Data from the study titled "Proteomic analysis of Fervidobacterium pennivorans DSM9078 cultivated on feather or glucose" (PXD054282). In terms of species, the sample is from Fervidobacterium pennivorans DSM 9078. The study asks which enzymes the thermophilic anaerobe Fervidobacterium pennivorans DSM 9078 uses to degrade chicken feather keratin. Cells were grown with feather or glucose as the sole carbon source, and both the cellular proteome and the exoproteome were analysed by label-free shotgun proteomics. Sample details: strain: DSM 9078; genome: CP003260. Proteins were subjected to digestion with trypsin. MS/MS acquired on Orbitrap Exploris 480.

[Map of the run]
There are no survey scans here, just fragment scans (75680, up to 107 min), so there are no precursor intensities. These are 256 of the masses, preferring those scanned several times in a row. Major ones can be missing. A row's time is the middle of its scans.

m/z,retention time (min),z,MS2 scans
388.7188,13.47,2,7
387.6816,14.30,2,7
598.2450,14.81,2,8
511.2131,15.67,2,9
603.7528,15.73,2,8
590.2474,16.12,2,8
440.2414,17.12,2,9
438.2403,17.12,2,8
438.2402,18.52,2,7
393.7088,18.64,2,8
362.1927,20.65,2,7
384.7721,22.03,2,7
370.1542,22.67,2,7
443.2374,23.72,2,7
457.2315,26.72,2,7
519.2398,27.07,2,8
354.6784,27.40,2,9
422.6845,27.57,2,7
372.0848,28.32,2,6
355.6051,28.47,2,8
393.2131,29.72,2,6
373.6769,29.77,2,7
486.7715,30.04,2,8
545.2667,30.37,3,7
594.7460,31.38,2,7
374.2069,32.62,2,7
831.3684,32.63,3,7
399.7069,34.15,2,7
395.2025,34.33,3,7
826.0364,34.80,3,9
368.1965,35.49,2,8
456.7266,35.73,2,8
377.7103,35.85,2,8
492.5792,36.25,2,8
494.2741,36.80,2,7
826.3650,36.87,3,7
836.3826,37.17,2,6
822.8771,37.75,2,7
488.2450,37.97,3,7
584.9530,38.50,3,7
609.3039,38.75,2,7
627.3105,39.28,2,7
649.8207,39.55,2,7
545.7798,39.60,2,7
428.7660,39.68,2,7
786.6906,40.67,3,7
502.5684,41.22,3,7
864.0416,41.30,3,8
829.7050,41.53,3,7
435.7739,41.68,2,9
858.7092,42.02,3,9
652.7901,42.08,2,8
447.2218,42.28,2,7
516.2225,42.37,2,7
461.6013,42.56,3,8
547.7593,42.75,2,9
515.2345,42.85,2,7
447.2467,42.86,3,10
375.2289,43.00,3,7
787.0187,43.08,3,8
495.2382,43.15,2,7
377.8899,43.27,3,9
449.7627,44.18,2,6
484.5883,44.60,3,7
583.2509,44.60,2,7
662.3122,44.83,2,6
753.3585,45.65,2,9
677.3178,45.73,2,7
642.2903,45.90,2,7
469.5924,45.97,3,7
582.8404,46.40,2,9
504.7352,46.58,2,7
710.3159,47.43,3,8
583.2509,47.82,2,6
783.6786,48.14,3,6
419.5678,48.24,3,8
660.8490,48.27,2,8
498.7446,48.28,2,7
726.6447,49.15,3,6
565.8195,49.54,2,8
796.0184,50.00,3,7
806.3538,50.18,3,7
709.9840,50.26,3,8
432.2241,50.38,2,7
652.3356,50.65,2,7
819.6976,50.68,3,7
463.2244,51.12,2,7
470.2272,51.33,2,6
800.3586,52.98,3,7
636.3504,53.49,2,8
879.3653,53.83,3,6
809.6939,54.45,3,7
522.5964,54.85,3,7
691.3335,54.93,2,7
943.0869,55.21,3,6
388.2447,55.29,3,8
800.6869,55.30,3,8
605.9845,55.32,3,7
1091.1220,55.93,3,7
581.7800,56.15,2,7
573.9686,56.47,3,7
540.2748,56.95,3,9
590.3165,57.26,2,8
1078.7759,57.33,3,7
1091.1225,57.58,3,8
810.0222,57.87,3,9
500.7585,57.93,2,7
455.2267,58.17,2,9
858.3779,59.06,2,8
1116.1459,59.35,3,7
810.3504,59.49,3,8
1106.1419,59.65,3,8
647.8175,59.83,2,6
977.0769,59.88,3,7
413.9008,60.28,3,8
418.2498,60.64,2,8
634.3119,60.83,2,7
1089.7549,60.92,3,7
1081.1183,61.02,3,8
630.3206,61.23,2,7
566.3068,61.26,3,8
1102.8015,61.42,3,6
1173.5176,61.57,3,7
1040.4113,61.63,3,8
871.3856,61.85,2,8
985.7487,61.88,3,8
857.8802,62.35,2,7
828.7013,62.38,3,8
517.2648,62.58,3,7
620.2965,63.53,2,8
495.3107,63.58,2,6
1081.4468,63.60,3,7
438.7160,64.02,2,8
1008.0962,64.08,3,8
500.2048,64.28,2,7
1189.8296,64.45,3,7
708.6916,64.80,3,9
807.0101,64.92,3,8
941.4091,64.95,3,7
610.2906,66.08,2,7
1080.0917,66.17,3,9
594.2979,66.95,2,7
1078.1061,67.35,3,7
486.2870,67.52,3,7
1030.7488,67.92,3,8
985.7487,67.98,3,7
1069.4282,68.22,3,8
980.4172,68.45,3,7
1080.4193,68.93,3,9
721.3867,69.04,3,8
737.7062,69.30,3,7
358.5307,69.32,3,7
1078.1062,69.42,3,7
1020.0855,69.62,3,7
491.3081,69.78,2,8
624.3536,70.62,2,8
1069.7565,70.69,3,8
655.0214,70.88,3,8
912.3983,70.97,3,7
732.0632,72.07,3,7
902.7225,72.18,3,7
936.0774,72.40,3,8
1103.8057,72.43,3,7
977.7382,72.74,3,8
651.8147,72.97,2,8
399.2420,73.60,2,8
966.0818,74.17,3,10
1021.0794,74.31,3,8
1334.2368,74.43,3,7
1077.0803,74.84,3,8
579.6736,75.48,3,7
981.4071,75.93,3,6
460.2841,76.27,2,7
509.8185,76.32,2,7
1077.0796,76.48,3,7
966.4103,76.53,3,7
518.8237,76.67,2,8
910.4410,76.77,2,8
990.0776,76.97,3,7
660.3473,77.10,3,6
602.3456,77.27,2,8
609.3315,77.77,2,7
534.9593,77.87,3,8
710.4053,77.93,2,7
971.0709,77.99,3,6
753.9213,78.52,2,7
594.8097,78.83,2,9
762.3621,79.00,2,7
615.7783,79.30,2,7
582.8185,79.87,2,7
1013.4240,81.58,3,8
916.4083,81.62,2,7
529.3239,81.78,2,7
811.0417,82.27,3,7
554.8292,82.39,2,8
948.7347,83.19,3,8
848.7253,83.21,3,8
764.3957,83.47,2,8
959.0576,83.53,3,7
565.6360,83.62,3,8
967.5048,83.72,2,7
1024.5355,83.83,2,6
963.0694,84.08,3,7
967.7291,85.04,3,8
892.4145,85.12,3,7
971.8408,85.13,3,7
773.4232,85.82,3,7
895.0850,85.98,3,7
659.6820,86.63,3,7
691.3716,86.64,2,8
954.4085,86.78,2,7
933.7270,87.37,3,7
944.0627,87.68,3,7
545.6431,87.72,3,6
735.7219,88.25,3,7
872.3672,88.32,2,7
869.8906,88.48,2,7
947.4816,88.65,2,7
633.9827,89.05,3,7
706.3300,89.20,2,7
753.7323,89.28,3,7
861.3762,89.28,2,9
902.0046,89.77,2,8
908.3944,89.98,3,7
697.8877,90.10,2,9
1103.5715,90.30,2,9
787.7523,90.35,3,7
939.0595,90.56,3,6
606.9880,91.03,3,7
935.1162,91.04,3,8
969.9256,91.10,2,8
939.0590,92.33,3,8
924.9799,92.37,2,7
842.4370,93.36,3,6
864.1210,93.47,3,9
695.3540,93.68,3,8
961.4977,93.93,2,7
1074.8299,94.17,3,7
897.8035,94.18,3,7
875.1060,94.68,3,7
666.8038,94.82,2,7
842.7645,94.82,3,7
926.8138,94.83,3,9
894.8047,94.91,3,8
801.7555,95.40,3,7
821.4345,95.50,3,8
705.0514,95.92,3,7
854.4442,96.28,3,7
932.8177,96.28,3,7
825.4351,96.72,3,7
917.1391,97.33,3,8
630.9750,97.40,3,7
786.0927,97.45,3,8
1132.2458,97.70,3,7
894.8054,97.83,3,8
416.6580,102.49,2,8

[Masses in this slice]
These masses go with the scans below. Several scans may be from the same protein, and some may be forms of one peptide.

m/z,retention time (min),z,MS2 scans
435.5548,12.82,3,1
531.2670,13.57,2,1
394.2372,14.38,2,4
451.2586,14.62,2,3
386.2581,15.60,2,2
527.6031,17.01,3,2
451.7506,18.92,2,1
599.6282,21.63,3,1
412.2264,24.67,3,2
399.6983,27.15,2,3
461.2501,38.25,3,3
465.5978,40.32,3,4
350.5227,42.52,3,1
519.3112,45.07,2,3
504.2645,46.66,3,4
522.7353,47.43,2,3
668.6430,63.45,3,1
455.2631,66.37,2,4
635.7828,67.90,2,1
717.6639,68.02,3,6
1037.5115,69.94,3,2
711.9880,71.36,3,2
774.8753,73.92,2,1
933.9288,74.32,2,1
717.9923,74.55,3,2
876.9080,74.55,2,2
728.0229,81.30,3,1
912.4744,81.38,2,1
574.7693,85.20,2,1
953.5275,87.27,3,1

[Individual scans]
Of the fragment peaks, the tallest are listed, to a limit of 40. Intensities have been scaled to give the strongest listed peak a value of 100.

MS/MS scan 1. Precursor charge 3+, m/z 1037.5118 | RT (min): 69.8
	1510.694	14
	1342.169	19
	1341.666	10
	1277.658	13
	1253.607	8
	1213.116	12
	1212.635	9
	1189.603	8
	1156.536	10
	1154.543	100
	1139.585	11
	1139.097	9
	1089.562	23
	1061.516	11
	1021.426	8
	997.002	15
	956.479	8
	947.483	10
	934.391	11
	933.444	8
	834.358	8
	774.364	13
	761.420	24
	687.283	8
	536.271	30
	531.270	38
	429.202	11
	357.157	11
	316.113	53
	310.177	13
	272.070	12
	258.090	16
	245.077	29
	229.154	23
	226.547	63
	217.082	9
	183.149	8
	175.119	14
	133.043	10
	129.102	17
Annotated peaks: y1-18 129.102, a2 217.082, b2 245.077, y2 310.177, b3 316.113, b4 429.202, y9^2 531.270, y4 536.271, b6 687.283, y6 761.420, b7 834.358, y8 947.483, y17^2 997.002, y9 1061.516, y19^2 1089.562, y20^2 1139.097, y10 1189.603, y21^2 1212.635, y23^2 1341.666, y23^2 isotope 1342.169
Assignment: DEALEEFVGKPVSEIYDKNGEPKPEYK
Confidence: secure

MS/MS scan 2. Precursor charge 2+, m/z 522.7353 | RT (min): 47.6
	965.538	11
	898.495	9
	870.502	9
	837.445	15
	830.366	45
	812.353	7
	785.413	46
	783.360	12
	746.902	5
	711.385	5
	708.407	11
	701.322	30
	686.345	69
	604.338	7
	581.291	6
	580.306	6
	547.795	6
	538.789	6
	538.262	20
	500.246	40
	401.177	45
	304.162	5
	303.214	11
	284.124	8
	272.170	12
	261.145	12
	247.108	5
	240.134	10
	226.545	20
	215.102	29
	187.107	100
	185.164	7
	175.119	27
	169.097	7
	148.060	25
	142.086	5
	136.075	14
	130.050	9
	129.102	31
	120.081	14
Annotated peaks: Imm-F 120.081, Imm-Y 136.075, y1 175.119, a2 187.107, b2 215.102, y2 304.162, y4 538.262, y5 701.322, y6-18 812.353, y6 830.366
Assignment: DVEYSFER
Confidence: secure

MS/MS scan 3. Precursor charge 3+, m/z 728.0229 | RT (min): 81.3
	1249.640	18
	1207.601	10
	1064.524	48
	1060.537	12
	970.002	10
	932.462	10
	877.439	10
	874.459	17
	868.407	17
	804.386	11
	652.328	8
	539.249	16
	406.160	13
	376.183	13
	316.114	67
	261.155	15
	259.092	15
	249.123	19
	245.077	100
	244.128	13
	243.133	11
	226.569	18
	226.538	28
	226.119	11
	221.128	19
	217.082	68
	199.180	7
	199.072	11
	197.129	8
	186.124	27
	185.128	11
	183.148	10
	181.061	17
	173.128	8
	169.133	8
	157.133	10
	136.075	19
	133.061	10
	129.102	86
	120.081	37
Compared with scan 1, the neutral mass is about 928.47 Da lighter. The peaks in common include scan 1's b2 and b3. Shifted by that mass, divided by the ion's charge: scan 1's y23^2 to 877.439 (y15^2 here).
Annotated peaks: Imm-F 120.081, y1 133.061, Imm-Y 136.075, internal AL-28 157.133, internal PV-28 169.133, internal AL 185.128, internal GK 186.124, internal PV 197.129, a2 217.082, internal LE 243.133, y2-17 244.128, b2 245.077, internal EE 259.092, y2 261.155, b3 316.114, y3 376.183, internal EEF 406.160, y4 539.249, y5 652.328, y7 868.407, y15^2 877.439, y9 1064.524, y11 1249.640
Assignment: DEALEEFVGKPVSEIYDKN
Confidence: secure

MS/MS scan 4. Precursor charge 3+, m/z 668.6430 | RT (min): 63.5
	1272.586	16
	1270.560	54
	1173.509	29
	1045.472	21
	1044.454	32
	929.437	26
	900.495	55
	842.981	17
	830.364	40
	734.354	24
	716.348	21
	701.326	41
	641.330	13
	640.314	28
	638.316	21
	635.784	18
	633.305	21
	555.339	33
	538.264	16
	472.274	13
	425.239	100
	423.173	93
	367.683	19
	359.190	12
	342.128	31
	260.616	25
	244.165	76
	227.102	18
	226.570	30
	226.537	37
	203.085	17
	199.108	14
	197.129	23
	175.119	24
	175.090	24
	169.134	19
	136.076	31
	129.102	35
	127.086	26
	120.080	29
Compared with scan 2, this peptide measures about 959.45 Da heavier. Shared peaks include that scan's y1, y4, y5 and y6.
Annotated peaks: Imm-F 120.080, Imm-Y 136.076, y1 175.119, internal TP 199.108, b4-18^2 203.085, internal PE 227.102, b5^2 260.616, internal PED 342.128, b7^2 367.683, b4 423.173, y4 538.264, b6 633.305, y10^2 635.784, y5 701.326, b7-18 716.348, b7 734.354, y6 830.364, y7 929.437, y8 1044.454, y9 1173.509, y10 1270.560
Assignment: HNGNPLTPEDVEYSFER
Confidence: secure

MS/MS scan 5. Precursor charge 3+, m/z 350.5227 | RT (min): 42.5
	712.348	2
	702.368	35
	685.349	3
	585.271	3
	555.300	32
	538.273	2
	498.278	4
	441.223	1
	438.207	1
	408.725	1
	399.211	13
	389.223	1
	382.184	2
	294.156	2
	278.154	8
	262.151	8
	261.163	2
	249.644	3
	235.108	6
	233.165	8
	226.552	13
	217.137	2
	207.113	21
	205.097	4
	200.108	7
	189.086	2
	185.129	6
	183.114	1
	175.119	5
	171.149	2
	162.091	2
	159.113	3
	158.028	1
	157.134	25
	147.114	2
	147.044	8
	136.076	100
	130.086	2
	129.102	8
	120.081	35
Annotated peaks: Imm-F 120.081, Imm-Y 136.076, internal AI-28 157.134, y1 175.119, internal AI 185.129, y3^2 200.108, internal FG 205.097, a2 207.113, b2 235.108, y4^2 249.644, y2 262.151, y5^2 278.154, internal GVH 294.156, y3-17 382.184, y3 399.211, internal FGVH 441.223, y4 498.278, y5-17 538.273, y5 555.300, y6 702.368
Assignment: YAIFGVHSR
Confidence: secure

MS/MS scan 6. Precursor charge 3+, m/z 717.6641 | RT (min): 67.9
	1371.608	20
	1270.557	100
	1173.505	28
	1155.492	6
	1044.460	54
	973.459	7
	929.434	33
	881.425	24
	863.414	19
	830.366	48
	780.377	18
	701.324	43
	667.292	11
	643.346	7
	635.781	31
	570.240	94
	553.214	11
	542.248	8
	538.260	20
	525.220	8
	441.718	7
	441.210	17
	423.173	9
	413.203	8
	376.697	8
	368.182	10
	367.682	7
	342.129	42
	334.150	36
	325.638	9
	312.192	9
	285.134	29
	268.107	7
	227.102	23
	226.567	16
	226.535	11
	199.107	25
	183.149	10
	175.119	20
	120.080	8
Compared with scan 4, the neutral mass is about 147.06 Da heavier. Recurring here: that scan's y4, y5, y6, y7, y8, y9, y10 and y10^2. Shifted by that mass, divided by the ion's charge: scan 4's b4 to 570.240 (b5 here), b5^2 to 334.150 (b6^2 here), b6 to 780.377 (b7 here), b7 to 881.425 (b8 here).
Annotated peaks: Imm-F 120.080, y1 175.119, internal TP 199.107, internal PE 227.102, b2 285.134, internal PLT 312.192, b6-17^2 325.638, b6^2 334.150, internal PED 342.129, internal HNGN 423.173, y4 538.260, a5 542.248, b5-17 553.214, b5 570.240, y10^2 635.781, b6 667.292, y5 701.324, b7 780.377, y6 830.366, b8-18 863.414, b8 881.425, y7 929.434, y8 1044.460, y9-18 1155.492, y9 1173.505, y10 1270.557, y11 1371.608
Assignment: FHNGNPLTPEDVEYSFER
Confidence: secure

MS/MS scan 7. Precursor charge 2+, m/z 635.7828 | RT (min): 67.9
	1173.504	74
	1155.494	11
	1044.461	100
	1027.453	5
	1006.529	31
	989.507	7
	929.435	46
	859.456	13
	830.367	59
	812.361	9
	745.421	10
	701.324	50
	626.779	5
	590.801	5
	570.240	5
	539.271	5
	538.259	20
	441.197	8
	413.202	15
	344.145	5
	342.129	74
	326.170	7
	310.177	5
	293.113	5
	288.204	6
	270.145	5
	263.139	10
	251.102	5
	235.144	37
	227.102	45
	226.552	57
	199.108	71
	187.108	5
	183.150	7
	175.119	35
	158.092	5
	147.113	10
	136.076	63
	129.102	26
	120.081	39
Compared with scan 2, the neutral mass is about 226.09 Da heavier. Recurring here: that scan's y1, y4, y5 and y6. Moved by the same mass: scan 2's b2 to 441.197 (b4 here).
Annotated peaks: Imm-F 120.081, Imm-Y 136.076, y1-17 158.092, y1 175.119, a2 199.108, b2 227.102, internal YS 251.102, internal EY 293.113, b3 342.129, internal EDV 344.145, a4 413.202, b4 441.197, y4 538.259, b5 570.240, p-18^2 626.779, y5 701.324, y6-18 812.361, y6 830.367, y7 929.435, y8 1044.461, y9-18 1155.494, y9 1173.504
Assignment: PEDVEYSFER
Confidence: secure

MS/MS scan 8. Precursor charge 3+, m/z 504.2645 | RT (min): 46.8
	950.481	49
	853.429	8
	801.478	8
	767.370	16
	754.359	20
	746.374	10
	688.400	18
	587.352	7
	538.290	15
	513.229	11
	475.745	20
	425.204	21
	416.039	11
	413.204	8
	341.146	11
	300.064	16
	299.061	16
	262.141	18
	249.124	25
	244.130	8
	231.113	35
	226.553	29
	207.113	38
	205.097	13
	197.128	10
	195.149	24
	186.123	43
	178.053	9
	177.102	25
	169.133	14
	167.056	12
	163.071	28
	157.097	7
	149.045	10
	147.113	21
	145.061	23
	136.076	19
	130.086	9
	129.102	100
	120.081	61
Annotated peaks: Imm-F 120.081, y1-18 129.102, y1-17 130.086, Imm-Y 136.076, y1 147.113, y2-18 244.130, a2 249.124, y2 262.141, internal PVSE 413.204, y3 425.204, y8^2 475.745, y4 538.290, y6 754.359, y7 853.429, y8 950.481
Assignment: EFVGKPVSEIYDK
Confidence: secure

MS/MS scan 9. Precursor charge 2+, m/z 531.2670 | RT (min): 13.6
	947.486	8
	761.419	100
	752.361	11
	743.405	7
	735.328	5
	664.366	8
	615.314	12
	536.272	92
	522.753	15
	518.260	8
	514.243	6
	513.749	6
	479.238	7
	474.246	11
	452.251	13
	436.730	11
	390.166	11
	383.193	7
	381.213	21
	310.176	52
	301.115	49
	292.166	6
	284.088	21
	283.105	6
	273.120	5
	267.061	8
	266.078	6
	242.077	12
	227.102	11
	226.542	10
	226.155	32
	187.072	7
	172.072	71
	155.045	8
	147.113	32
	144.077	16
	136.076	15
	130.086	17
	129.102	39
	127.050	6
Compared with scan 1, this peptide measures about 2048.99 Da lighter. Shared peaks include scan 1's y2, y4, y6 and y8.
Annotated peaks: y1-18 129.102, y1-17 130.086, Imm-Y 136.076, a2 144.077, y1 147.113, b2-17 155.045, b2 172.072, internal GE 187.072, internal PK 226.155, internal EP 227.102, a3 273.120, b3-18 283.105, b3-17 284.088, y2-18 292.166, b3 301.115, y2 310.176, y6^2 381.213, internal PEY 390.166, y7-18^2 436.730, internal EPKP 452.251, y8^2 474.246, y4-18 518.260, p-17^2 522.753, y4 536.272, internal PKPEY 615.314, y5 664.366, b7-17 735.328, y6-18 743.405, b7 752.361, y6 761.419, y8 947.486
Assignment: NGEPKPEYK
Confidence: secure

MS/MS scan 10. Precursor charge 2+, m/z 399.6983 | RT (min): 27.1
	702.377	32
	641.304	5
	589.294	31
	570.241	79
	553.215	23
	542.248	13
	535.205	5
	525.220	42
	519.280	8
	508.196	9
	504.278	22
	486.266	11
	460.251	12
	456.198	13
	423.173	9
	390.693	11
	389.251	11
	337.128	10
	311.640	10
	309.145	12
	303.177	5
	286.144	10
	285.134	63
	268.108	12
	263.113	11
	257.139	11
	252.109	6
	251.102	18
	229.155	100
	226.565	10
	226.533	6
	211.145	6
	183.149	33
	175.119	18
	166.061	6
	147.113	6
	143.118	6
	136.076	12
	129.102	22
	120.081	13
Annotated peaks: Imm-F 120.081, y2-18 211.145, y2 229.155, internal HN 252.109, a2 257.139, b2 285.134, p-18^2 390.693, internal HNGN 423.173, b4 456.198, a5 542.248, b5-17 553.215, b5 570.241
Assignment: FHNGNPL
Confidence: favoured

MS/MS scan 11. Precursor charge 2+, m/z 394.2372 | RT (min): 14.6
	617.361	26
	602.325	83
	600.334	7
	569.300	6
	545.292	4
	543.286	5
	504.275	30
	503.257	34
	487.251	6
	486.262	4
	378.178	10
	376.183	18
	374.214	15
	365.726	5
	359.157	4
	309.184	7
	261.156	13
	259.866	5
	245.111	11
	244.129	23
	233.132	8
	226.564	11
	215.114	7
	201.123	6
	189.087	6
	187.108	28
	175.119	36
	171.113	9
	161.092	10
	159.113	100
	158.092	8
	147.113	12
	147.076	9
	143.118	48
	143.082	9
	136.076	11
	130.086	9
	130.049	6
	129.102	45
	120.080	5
Annotated peaks: y1-18 129.102, y1-17 130.086, a2 143.118, y1 147.113, b2 171.113, y2-17 187.108, y3-17 244.129, y3 261.156, y6^2 309.184, y4-17 359.157, y7^2 365.726, y4 376.183, y5-18 486.262, y5-17 487.251, y5 504.275, y6-17 600.334, y6 617.361
Assignment: GLIKDGGK
Confidence: secure

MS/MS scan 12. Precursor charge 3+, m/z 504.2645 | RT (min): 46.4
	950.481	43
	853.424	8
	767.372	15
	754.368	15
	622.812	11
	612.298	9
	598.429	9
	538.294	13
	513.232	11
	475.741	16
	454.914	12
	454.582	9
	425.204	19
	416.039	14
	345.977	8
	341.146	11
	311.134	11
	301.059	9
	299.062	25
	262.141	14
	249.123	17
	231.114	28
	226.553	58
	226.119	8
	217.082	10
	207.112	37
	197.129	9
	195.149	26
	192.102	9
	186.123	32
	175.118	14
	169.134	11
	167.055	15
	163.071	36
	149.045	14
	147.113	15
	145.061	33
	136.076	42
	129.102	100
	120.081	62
Same precursor as scan 8 and at about the same time. Recurring here: that scan's y1, y2, y3, y4, y6, y7, y8 and y8^2.
Annotated peaks: Imm-F 120.081, y1-18 129.102, Imm-Y 136.076, y1 147.113, a2 249.123, y2 262.141, y3 425.204, y8^2 475.741, y4 538.294, y6 754.368, y7 853.424, y8 950.481
Assignment: EFVGKPVSEIYDK
Confidence: secure

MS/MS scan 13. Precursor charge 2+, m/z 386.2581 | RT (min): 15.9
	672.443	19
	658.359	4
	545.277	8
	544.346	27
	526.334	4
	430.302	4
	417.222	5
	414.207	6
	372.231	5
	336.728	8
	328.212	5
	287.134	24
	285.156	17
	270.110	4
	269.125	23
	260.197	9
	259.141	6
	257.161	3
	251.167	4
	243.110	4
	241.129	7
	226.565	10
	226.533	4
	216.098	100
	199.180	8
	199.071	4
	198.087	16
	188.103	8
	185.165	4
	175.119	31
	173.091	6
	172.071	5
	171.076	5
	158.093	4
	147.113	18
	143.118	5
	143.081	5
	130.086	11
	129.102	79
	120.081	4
Annotated peaks: y1-18 129.102, y1-17 130.086, y1 147.113, y2 260.197, y6-17^2 328.212, y6^2 336.728, y4 430.302, y5 544.346, y6 672.443
Assignment: VKNGLIK
Confidence: secure

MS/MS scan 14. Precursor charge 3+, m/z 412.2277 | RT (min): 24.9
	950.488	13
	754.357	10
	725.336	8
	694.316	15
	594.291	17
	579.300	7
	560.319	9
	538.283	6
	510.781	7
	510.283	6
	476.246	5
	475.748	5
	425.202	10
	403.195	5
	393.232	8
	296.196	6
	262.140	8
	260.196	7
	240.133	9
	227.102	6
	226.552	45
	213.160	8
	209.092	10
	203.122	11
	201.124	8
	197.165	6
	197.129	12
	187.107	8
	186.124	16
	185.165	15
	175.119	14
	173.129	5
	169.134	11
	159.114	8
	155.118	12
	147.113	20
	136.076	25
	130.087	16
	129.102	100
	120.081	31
Relative to scan 8, this peptide measures about 276.11 Da lighter. Recurring here: that scan's y1, y2, y3, y4, y6, y8 and y8^2.
Annotated peaks: a2 129.102, y1-17 130.087, Imm-Y 136.076, y1 147.113, y2 262.140, y3 425.202, y8^2 475.748, y8^2 isotope 476.246, y4 538.283, y6 754.357, y8 950.488
Assignment: VGKPVSEIYDK
Confidence: secure

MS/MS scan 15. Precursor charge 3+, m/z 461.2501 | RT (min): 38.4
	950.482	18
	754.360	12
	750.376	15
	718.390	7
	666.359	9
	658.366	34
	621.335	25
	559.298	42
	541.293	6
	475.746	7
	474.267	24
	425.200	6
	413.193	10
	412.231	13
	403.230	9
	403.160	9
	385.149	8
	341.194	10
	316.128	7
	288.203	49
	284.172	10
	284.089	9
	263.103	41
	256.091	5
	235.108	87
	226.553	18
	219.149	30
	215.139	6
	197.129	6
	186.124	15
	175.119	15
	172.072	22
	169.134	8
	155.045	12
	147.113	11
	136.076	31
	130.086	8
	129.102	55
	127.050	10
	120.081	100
Compared with scan 8, this peptide measures about 129.04 Da lighter. Recurring here: scan 8's y1, y3, y6, y8 and y8^2.
Annotated peaks: Imm-F 120.081, y1-18 129.102, y1-17 130.086, Imm-Y 136.076, y1 147.113, a2 219.149, y3 425.200, y8^2 475.746, y10-18^2 559.298, y6 754.360, y8 950.482
Assignment: FVGKPVSEIYDK
Confidence: favoured

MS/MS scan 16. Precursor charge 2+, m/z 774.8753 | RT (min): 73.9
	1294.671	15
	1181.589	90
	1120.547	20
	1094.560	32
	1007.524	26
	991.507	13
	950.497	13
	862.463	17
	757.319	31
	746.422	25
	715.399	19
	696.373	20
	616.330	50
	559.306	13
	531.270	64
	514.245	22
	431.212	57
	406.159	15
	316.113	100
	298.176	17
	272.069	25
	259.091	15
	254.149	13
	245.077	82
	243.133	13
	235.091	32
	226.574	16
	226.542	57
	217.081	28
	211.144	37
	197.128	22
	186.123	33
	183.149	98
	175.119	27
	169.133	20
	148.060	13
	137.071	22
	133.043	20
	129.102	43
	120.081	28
Against scan 3, the neutral mass is about 633.31 Da lighter. Recurring here: scan 3's b2 and b3. Moved by the same mass: that scan's y7 to 235.091 (y2 here), y9 to 431.212 (y4 here), y11 to 616.330 (y6 here).
Annotated peaks: Imm-F 120.081, y1 148.060, a2 217.081, y2 235.091, b2 245.077, b3 316.113, internal EEF 406.159, y4 431.212, y5 559.306, y6 616.330, y7 715.399, y8 862.463, y9 991.507, y10 1120.547
Assignment: DEALEEFVGKPVSE
Confidence: secure

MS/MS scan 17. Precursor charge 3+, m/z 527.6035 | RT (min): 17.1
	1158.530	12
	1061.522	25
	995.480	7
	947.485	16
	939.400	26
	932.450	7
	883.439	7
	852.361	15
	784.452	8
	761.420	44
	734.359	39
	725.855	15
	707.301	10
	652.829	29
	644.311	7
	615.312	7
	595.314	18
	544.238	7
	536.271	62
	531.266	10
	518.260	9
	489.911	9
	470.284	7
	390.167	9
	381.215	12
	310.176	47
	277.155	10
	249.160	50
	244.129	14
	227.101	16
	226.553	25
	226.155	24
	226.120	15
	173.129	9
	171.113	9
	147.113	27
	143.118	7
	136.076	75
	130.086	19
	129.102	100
Relative to scan 9, this peptide measures about 519.27 Da heavier. Shared peaks include that scan's y1, y2, y4, y6, y6^2 and y8.
Annotated peaks: y1-18 129.102, y1-17 130.086, Imm-Y 136.076, y1 147.113, internal PK 226.155, internal EP 227.101, internal DK 244.129, a2 249.160, b2 277.155, y2 310.176, y6^2 381.215, internal PEY 390.167, y12^3 489.911, y4-18 518.260, y9^2 531.266, y4 536.271, y10^2 595.314, internal PKPEY 615.312, y11-17^2 644.311, y11^2 652.829, y12^2 734.359, y6 761.420, y8 947.485, y9 1061.522
Assignment: IYDKNGEPKPEYK
Confidence: secure

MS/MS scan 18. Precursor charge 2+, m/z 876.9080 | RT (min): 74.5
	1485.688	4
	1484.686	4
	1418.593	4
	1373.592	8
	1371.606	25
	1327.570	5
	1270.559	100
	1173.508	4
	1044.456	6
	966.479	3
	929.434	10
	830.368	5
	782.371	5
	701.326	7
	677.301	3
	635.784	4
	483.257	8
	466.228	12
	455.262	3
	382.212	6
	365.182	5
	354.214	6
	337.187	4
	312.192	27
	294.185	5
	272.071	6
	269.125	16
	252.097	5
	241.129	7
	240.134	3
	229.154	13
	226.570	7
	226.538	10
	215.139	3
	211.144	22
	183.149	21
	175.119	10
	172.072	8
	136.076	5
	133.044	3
Against scan 4, the neutral mass is about 251.11 Da lighter. Shared peaks include scan 4's y1, y5, y6, y7, y8, y9, y10 and y10^2. Moved by the same mass: scan 4's b4 to 172.072 (b2 here), b7 to 483.257 (b5 here).
Annotated peaks: Imm-Y 136.076, b2 172.072, y1 175.119, internal PL-28 183.149, internal PL 211.144, internal LT 215.139, a3 241.129, b3-17 252.097, b3 269.125, internal PLT 312.192, a4 354.214, b4-17 365.182, b4 382.212, a5 455.262, b5-17 466.228, b5 483.257, y10^2 635.784, y11-18^2 677.301, y5 701.326, y13-18^2 782.371, y6 830.368, y7 929.434, y8 1044.456, y9 1173.508, y10 1270.559, y11 1371.606, y12 1484.686, y12 isotope 1485.688
Assignment: GNPLTPEDVEYSFER
Confidence: secure

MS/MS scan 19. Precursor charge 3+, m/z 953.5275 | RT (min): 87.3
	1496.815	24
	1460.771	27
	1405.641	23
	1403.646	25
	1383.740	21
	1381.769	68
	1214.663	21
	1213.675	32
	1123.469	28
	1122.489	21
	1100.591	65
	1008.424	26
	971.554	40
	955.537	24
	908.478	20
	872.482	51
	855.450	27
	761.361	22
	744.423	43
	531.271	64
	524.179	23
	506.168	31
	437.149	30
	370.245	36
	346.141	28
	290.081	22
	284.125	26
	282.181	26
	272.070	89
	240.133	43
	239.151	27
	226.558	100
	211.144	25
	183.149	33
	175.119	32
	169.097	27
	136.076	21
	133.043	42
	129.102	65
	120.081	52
Annotated peaks: b2-18^2 120.081, y1-18 129.102, Imm-Y 136.076, b2-18 239.151, b2-17 240.133, internal PAI 282.181, internal DPA 284.125, b3 370.245, y7 744.423, y8-17 855.450, y8 872.482, b7 908.478, y9 971.554, y10 1100.591, y11 1213.675, y13 1381.769, b12-17 1460.771
Assignment: QKLIDFYKQVVDPAIEVQGDNVVIK
Confidence: probable

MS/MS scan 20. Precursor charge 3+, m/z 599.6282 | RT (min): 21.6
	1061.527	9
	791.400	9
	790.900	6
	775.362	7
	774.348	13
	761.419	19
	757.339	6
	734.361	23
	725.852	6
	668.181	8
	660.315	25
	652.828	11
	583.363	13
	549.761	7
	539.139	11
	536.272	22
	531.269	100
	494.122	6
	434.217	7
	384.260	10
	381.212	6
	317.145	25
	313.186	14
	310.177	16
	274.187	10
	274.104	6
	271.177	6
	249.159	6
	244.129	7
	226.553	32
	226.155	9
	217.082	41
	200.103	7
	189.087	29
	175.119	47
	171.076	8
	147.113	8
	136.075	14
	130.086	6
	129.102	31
Compared with scan 17, this peptide measures about 216.07 Da heavier. Recurring here: that scan's y2, y4, y6, y6^2, y9, y9^2, y11^2 and y12^2.
Annotated peaks: y1-18 129.102, y1-17 130.086, Imm-Y 136.075, y1 147.113, a2 189.087, b2 217.082, internal PK 226.155, internal DK 244.129, y2 310.177, y6^2 381.212, y9^2 531.269, y4 536.272, y11^2 652.828, y12-17^2 725.852, y12^2 734.361, y6 761.419, y13^2 790.900, y13^2 isotope 791.400, y9 1061.527
Assignment: SEIYDKNGEPKPEYK
Confidence: secure

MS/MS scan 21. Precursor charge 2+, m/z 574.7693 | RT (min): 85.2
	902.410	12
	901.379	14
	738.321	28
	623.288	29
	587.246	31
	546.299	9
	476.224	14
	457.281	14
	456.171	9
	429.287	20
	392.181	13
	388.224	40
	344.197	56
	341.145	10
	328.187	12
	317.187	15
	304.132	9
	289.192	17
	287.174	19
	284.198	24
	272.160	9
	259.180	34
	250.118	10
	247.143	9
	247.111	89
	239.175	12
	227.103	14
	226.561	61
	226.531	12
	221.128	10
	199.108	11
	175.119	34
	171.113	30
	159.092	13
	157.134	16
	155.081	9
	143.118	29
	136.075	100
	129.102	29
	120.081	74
Annotated peaks: Imm-Y 136.075, a2 143.118, b2 171.113, y2 247.111, b3 284.198, y3 304.132, internal PEGG 341.145, internal LYD 392.181, y6 587.246, b9 902.410
Assignment: GLLYDPEGGPM
Confidence: secure

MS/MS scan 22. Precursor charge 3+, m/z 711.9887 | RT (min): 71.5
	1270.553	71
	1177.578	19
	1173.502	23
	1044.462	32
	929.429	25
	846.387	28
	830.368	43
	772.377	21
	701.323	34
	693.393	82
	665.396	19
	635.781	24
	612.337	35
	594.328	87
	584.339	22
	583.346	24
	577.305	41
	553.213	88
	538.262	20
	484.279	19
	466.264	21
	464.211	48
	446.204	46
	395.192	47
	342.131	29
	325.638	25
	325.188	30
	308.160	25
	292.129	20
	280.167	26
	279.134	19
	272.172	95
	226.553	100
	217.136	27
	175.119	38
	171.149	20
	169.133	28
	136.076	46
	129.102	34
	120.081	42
Annotated peaks: Imm-F 120.081, Imm-Y 136.076, y1 175.119, internal NPL 325.188, b6^2 325.638, internal PED 342.131, y4 538.262, b5 553.213, y10^2 635.781, y5 701.323, y6 830.368, b8-18 846.387, y7 929.429, y8 1044.462, y9 1173.502, y10 1270.553
Assignment: FHN[Ammonia-loss]GNPLTPEDVEYSFER
Confidence: outside chance
Alternative assignments: FHNGN[Ammonia-loss]PLTPEDVEYSFER (outside chance)
The site of the modification is ambiguous.

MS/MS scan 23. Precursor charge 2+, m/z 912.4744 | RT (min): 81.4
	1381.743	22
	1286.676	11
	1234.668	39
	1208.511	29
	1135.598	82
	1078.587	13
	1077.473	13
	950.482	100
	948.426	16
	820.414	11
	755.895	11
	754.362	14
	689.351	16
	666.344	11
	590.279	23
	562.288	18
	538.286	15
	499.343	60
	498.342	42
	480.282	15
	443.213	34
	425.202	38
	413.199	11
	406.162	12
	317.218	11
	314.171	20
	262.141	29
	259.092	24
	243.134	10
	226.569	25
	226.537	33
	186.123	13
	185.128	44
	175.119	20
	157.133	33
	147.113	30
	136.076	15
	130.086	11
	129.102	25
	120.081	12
Compared with scan 8, this peptide measures about 313.16 Da heavier. Shared peaks include that scan's y1, y2, y3, y4, y6 and y8.
Annotated peaks: Imm-F 120.081, y1-18 129.102, y1-17 130.086, Imm-Y 136.076, y1 147.113, a2 157.133, b2 185.128, internal GK 186.123, internal LE 243.134, internal EE 259.092, y2 262.141, b3 314.171, internal EEF 406.162, y3 425.202, b4 443.213, y4 538.286, a5 562.288, b5 590.279, b6 689.351, y6 754.362, y13^2 755.895, y14^2 820.414, y8 950.482, y9 1078.587, y10 1135.598, y11 1234.668, y12 1381.743
Assignment: ALEEFVGKPVSEIYDK
Confidence: secure

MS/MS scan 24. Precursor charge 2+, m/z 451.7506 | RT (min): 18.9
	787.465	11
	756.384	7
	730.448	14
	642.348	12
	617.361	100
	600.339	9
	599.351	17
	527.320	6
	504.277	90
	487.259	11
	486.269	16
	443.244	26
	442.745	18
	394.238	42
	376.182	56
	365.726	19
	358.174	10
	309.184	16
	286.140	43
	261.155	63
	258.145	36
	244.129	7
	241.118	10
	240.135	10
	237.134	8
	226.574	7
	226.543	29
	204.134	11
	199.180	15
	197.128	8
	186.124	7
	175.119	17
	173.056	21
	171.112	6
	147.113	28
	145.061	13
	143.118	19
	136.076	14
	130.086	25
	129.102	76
Relative to scan 11, the neutral mass is about 115.03 Da heavier. Recurring here: scan 11's y1, y3, y4, y5, y6, y6^2 and y7^2. Shifted by that mass: that scan's b2 to 286.140 (b3 here).
Annotated peaks: y1-18 129.102, y1-17 130.086, internal GL-28 143.118, a2 145.061, y1 147.113, internal GL 171.112, b2 173.056, y2-18 186.124, y2 204.134, y3-17 244.129, a3 258.145, y3 261.155, b3 286.140, y6^2 309.184, y4-18 358.174, y7^2 365.726, y4 376.182, y8^2 394.238, p-18^2 442.745, y5-18 486.269, y5 504.277, b5 527.320, y6-18 599.351, y6-17 600.339, y6 617.361, b6 642.348, y7 730.448, b8 756.384, y8 787.465
Assignment: N[Deamidated]GLIKDGGK
Confidence: secure

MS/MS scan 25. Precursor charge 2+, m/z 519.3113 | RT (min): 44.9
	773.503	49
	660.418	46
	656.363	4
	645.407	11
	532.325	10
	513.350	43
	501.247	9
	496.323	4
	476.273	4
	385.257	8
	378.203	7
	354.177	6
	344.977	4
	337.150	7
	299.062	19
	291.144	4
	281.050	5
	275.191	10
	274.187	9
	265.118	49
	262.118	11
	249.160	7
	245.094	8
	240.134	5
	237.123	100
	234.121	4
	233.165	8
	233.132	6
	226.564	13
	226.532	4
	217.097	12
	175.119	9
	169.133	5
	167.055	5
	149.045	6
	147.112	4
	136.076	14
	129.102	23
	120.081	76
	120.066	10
Annotated peaks: Imm-F 120.081, y1-18 129.102, Imm-Y 136.076, y1 147.112, a2 237.123, b2 265.118, b3 378.203, y4-17 496.323, y4 513.350, y5 660.418, y6 773.503
Assignment: TYIFPIRK
Confidence: secure

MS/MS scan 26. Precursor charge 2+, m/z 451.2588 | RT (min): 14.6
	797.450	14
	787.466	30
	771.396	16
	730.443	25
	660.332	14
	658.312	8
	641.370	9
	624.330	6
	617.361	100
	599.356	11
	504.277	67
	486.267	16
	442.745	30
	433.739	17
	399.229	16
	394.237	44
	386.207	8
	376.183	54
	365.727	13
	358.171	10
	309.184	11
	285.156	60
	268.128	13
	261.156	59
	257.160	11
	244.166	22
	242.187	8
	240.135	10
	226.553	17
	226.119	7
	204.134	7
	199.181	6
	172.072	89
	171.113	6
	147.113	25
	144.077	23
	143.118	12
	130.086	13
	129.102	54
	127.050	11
Against scan 24, the neutral mass is about 0.98 Da lighter. Shared peaks include that scan's y4, y5, y6, y6^2, y7, y7^2, y8 and y8^2. Shifted by that mass: that scan's b2 to 172.072, b3 to 285.156.
Annotated peaks: y1-18 129.102, y1-17 130.086, internal GL-28 143.118, a2 144.077, y1 147.113, internal GL 171.113, b2 172.072, y2 204.134, internal IK 242.187, a3 257.160, y3 261.156, b3-17 268.128, b3 285.156, y6^2 309.184, y4-18 358.171, y7^2 365.727, y4 376.183, y8^2 394.237, p-17^2 442.745, y5-18 486.267, y5 504.277, y6-18 599.356, y6 617.361, b6-17 624.330, y7 730.443, y8 787.466
Assignment: NGLIKDGGK
Confidence: secure

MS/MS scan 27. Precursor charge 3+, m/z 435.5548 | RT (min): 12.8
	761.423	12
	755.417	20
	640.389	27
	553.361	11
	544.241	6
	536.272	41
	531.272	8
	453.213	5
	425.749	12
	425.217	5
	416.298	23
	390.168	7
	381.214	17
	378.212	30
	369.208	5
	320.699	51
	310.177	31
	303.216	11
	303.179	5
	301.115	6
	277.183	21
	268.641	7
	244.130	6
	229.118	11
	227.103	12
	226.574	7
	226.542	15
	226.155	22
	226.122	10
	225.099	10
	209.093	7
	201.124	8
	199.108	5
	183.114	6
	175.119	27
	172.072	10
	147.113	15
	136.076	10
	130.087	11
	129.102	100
Against scan 9, the neutral mass is about 243.12 Da heavier. The peaks in common include scan 9's y1, y2, y4, y6 and y6^2. Moved by the same mass: that scan's b3 to 544.241 (b5 here).
Annotated peaks: y1-18 129.102, y1-17 130.087, Imm-Y 136.076, y1 147.113, b2-18 226.122, b2-17 227.103, b2 244.130, y4^2 268.641, internal NGE 301.115, y2 310.177, y6^2 381.214, internal PEY 390.168, y9^2 531.272, y4 536.272, b5 544.241, y6 761.423
Assignment: DKNGEPKPEYK
Confidence: secure

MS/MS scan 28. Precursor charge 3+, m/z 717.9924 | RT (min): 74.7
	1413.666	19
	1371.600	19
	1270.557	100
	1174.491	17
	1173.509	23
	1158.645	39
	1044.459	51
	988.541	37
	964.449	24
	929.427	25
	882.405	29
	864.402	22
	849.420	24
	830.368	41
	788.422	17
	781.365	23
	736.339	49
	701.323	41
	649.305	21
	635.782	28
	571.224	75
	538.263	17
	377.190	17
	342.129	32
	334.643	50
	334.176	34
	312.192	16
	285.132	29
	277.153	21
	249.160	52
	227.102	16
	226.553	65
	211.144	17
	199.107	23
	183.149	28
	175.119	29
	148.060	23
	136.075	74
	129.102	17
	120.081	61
Relative to scan 6, this peptide measures about 0.98 Da heavier. The peaks in common include scan 6's y5, y6, y7, y8, y9, y10, y10^2 and y11. Moved by the same mass, divided by the ion's charge: scan 6's b5 to 571.224, b6^2 to 334.643, b7 to 781.365, b8 to 882.405.
Annotated peaks: Imm-F 120.081, Imm-Y 136.075, y1 175.119, internal PL-28 183.149, internal TP 199.107, internal PL 211.144, internal PE 227.102, b2 285.132, internal PLT 312.192, b6^2 334.643, internal PED 342.129, y4 538.263, b5 571.224, y10^2 635.782, y5 701.323, b7 781.365, y6 830.368, b8-18 864.402, b8 882.405, y7 929.427, y8 1044.459, y9 1173.509, y10 1270.557, y11 1371.600
Assignment: FHN[Deamidated]GNPLTPEDVEYSFER
Confidence: probable
Alternative assignments: FHNGN[Deamidated]PLTPEDVEYSFER (outside chance)
The site of the modification is ambiguous.

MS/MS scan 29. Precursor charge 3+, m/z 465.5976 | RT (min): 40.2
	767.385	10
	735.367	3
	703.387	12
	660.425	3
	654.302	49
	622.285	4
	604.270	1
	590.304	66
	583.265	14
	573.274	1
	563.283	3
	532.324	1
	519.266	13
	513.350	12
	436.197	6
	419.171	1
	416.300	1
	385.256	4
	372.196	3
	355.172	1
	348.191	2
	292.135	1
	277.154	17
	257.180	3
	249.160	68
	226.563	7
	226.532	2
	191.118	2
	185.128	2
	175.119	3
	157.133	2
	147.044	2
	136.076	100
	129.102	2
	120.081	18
Against scan 25, the neutral mass is about 357.16 Da heavier. Recurring here: that scan's y4 and y5. Moved by the same mass: scan 25's b2 to 622.285 (b6 here), b3 to 735.367 (b7 here).
Annotated peaks: Imm-F 120.081, y1-18 129.102, Imm-Y 136.076, y4^2 257.180, y3 416.300, y4 513.350, b6-18 604.270, b6 622.285, y5 660.425, b7 735.367
Assignment: DGGKTYIFPIRK
Confidence: probable
Probable co-eluting peptide: YLAFNM[Oxidation]R (2+, m/z 465.73): y1 175.119, b2 277.154, b3 348.191, y3 436.197, y4 583.265, y5 654.302, y6 767.385

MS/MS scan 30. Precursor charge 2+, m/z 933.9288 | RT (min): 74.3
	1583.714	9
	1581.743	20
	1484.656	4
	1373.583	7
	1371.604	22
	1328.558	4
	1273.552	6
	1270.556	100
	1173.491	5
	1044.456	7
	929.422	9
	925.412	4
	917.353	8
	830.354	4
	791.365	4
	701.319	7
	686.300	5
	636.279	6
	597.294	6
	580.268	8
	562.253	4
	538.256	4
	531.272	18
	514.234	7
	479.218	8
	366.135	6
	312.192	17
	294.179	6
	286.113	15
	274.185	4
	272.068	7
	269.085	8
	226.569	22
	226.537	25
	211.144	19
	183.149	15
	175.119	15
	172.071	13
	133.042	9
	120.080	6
Against scan 18, the neutral mass is about 114.04 Da heavier. The peaks in common include scan 18's y5, y6, y7, y8, y9, y10, y11 and y12. Moved by the same mass: scan 18's b2 to 286.113 (b3 here), b5 to 597.294 (b6 here).
Annotated peaks: Imm-F 120.080, b2 172.071, y1 175.119, internal PL-28 183.149, internal PL 211.144, b3-17 269.085, b3 286.113, b4-17 366.135, b5-17 479.218, y4 538.256, b6-17 580.268, b6 597.294, y11^2 686.300, y5 701.319, y13^2 791.365, y6 830.354, p-17^2 925.412, y7 929.422, y8 1044.456, y9 1173.491, y10 1270.556, y11 1371.604, y12 1484.656, y13 1581.743
Assignment: NGNPLTPEDVEYSFER
Confidence: secure

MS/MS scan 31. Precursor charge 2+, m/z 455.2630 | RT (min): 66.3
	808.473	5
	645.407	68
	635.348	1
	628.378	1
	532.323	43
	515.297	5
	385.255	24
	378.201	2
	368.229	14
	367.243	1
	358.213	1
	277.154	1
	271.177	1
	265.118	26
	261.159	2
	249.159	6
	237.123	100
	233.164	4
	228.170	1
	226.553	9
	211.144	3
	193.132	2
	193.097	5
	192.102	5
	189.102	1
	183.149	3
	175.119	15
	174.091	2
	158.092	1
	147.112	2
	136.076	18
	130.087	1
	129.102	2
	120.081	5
Relative to scan 25, the neutral mass is about 128.10 Da lighter. The peaks in common include scan 25's b2 and b3. Shifted by that mass: that scan's y4 to 385.255 (y3 here), y5 to 532.323 (y4 here), y6 to 645.407 (y5 here).
Annotated peaks: Imm-F 120.081, Imm-Y 136.076, y1-17 158.092, y1 175.119, internal PI-28 183.149, internal PI 211.144, internal IF-28 233.164, a2 237.123, internal YI-28 249.159, internal IF 261.159, b2 265.118, y2-17 271.177, internal YI 277.154, internal IFP 358.213, y3-18 367.243, y3-17 368.229, b3 378.201, y3 385.255, y4-17 515.297, y4 532.323, y5-17 628.378, y5 645.407, y6 808.473
Assignment: TYIFPIR
Confidence: secure

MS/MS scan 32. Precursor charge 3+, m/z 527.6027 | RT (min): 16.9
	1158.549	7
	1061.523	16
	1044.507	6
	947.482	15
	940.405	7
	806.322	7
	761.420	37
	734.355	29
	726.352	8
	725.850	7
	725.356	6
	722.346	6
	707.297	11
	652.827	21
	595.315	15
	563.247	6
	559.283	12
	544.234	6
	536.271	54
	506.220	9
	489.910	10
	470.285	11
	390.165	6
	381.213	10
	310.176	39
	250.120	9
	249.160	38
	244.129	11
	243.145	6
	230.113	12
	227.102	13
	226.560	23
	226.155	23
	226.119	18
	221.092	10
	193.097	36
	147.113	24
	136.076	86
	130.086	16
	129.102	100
Same precursor as scan 17 and at about the same time. The peaks in common include scan 17's y6, y6^2, y8, y9, y10^2, y11^2, y12^2 and y12^3.
Annotated peaks: y1-18 129.102, y1-17 130.086, Imm-Y 136.076, y1 147.113, internal PK 226.155, internal EP 227.102, internal KN 243.145, internal DK 244.129, a2 249.160, y2 310.176, y6^2 381.213, internal PEY 390.165, y12^3 489.910, y4 536.271, y10^2 595.315, y11^2 652.827, y12-18^2 725.356, y12-17^2 725.850, y12-17^2 isotope 726.352, y12^2 734.355, y6 761.420, y8 947.482, y9-17 1044.507, y9 1061.523
Assignment: IYDKNGEPKPEYK
Confidence: secure

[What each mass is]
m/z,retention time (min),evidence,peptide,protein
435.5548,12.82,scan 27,DKNGEPKPEYK,"ABC-type dipeptide transport system, periplasmic component (H9UBI5)"
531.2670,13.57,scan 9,NGEPKPEYK,"ABC-type dipeptide transport system, periplasmic component (H9UBI5)"
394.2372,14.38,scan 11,GLIKDGGK,"ABC-type dipeptide transport system, periplasmic component (H9UBI5)"
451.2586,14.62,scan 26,NGLIKDGGK,"ABC-type dipeptide transport system, periplasmic component (H9UBI5)"
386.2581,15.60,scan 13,VKNGLIK,"ABC-type dipeptide transport system, periplasmic component (H9UBI5)"
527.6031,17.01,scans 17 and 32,IYDKNGEPKPEYK,"ABC-type dipeptide transport system, periplasmic component (H9UBI5)"
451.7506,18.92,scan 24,N[Deamidated]GLIKDGGK,"ABC-type dipeptide transport system, periplasmic component (H9UBI5)"
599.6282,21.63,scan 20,SEIYDKNGEPKPEYK,"ABC-type dipeptide transport system, periplasmic component (H9UBI5)"
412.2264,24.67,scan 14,VGKPVSEIYDK,"ABC-type dipeptide transport system, periplasmic component (H9UBI5)"
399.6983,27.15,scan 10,FHNGNPL (uncertain),"ABC-type dipeptide transport system, periplasmic component (H9UBI5), if the peptide is right"
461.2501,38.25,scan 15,FVGKPVSEIYDK (uncertain),"ABC-type dipeptide transport system, periplasmic component (H9UBI5), if the peptide is right"
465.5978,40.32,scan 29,DGGKTYIFPIRK,"ABC-type dipeptide transport system, periplasmic component (H9UBI5)"
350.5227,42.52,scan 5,YAIFGVHSR,"ABC-type dipeptide transport system, periplasmic component (H9UBI5)"
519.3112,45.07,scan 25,TYIFPIRK,"ABC-type dipeptide transport system, periplasmic component (H9UBI5)"
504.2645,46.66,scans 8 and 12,EFVGKPVSEIYDK,"ABC-type dipeptide transport system, periplasmic component (H9UBI5)"
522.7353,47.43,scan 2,DVEYSFER,"ABC-type dipeptide transport system, periplasmic component (H9UBI5)"
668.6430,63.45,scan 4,HNGNPLTPEDVEYSFER,"ABC-type dipeptide transport system, periplasmic component (H9UBI5)"
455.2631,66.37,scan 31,TYIFPIR,"ABC-type dipeptide transport system, periplasmic component (H9UBI5)"
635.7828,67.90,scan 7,PEDVEYSFER,"ABC-type dipeptide transport system, periplasmic component (H9UBI5)"
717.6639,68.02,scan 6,FHNGNPLTPEDVEYSFER,"ABC-type dipeptide transport system, periplasmic component (H9UBI5)"
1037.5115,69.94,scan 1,DEALEEFVGKPVSEIYDKNGEPKPEYK,"ABC-type dipeptide transport system, periplasmic component (H9UBI5)"
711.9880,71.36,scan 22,FHN[Ammonia-loss]GNPLTPEDVEYSFER (only a guess),"ABC-type dipeptide transport system, periplasmic component (H9UBI5), if the peptide is right"
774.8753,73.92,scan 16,DEALEEFVGKPVSE,"ABC-type dipeptide transport system, periplasmic component (H9UBI5)"
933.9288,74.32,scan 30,NGNPLTPEDVEYSFER,"ABC-type dipeptide transport system, periplasmic component (H9UBI5)"
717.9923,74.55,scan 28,FHN[Deamidated]GNPLTPEDVEYSFER (site uncertain),"ABC-type dipeptide transport system, periplasmic component (H9UBI5)"
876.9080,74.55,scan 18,GNPLTPEDVEYSFER,"ABC-type dipeptide transport system, periplasmic component (H9UBI5)"
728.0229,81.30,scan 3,DEALEEFVGKPVSEIYDKN,"ABC-type dipeptide transport system, periplasmic component (H9UBI5)"
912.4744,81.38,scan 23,ALEEFVGKPVSEIYDK,"ABC-type dipeptide transport system, periplasmic component (H9UBI5)"
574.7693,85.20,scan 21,GLLYDPEGGPM,"ABC-type dipeptide transport system, periplasmic component (H9UBI5)"
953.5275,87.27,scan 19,QKLIDFYKQVVDPAIEVQGDNVVIK,"ABC-type dipeptide transport system, periplasmic component (H9UBI5)"

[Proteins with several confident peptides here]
- Scans 1, 2, 3, 4, 5, 6, 7, 8, 9, 11, 12, 13, 14, 16, 17, 18, 19, 20, 21, 23, 24, 25, 26, 27, 28, 29, 30, 31 and 32: 25 peptides of ABC-type dipeptide transport system, periplasmic component (Ferpe_0761, H9UBI5). These scans cover residues 79-97, 101-129 and 134-194 of its 615 residues. Scans 10, 15 and 22 may belong here too.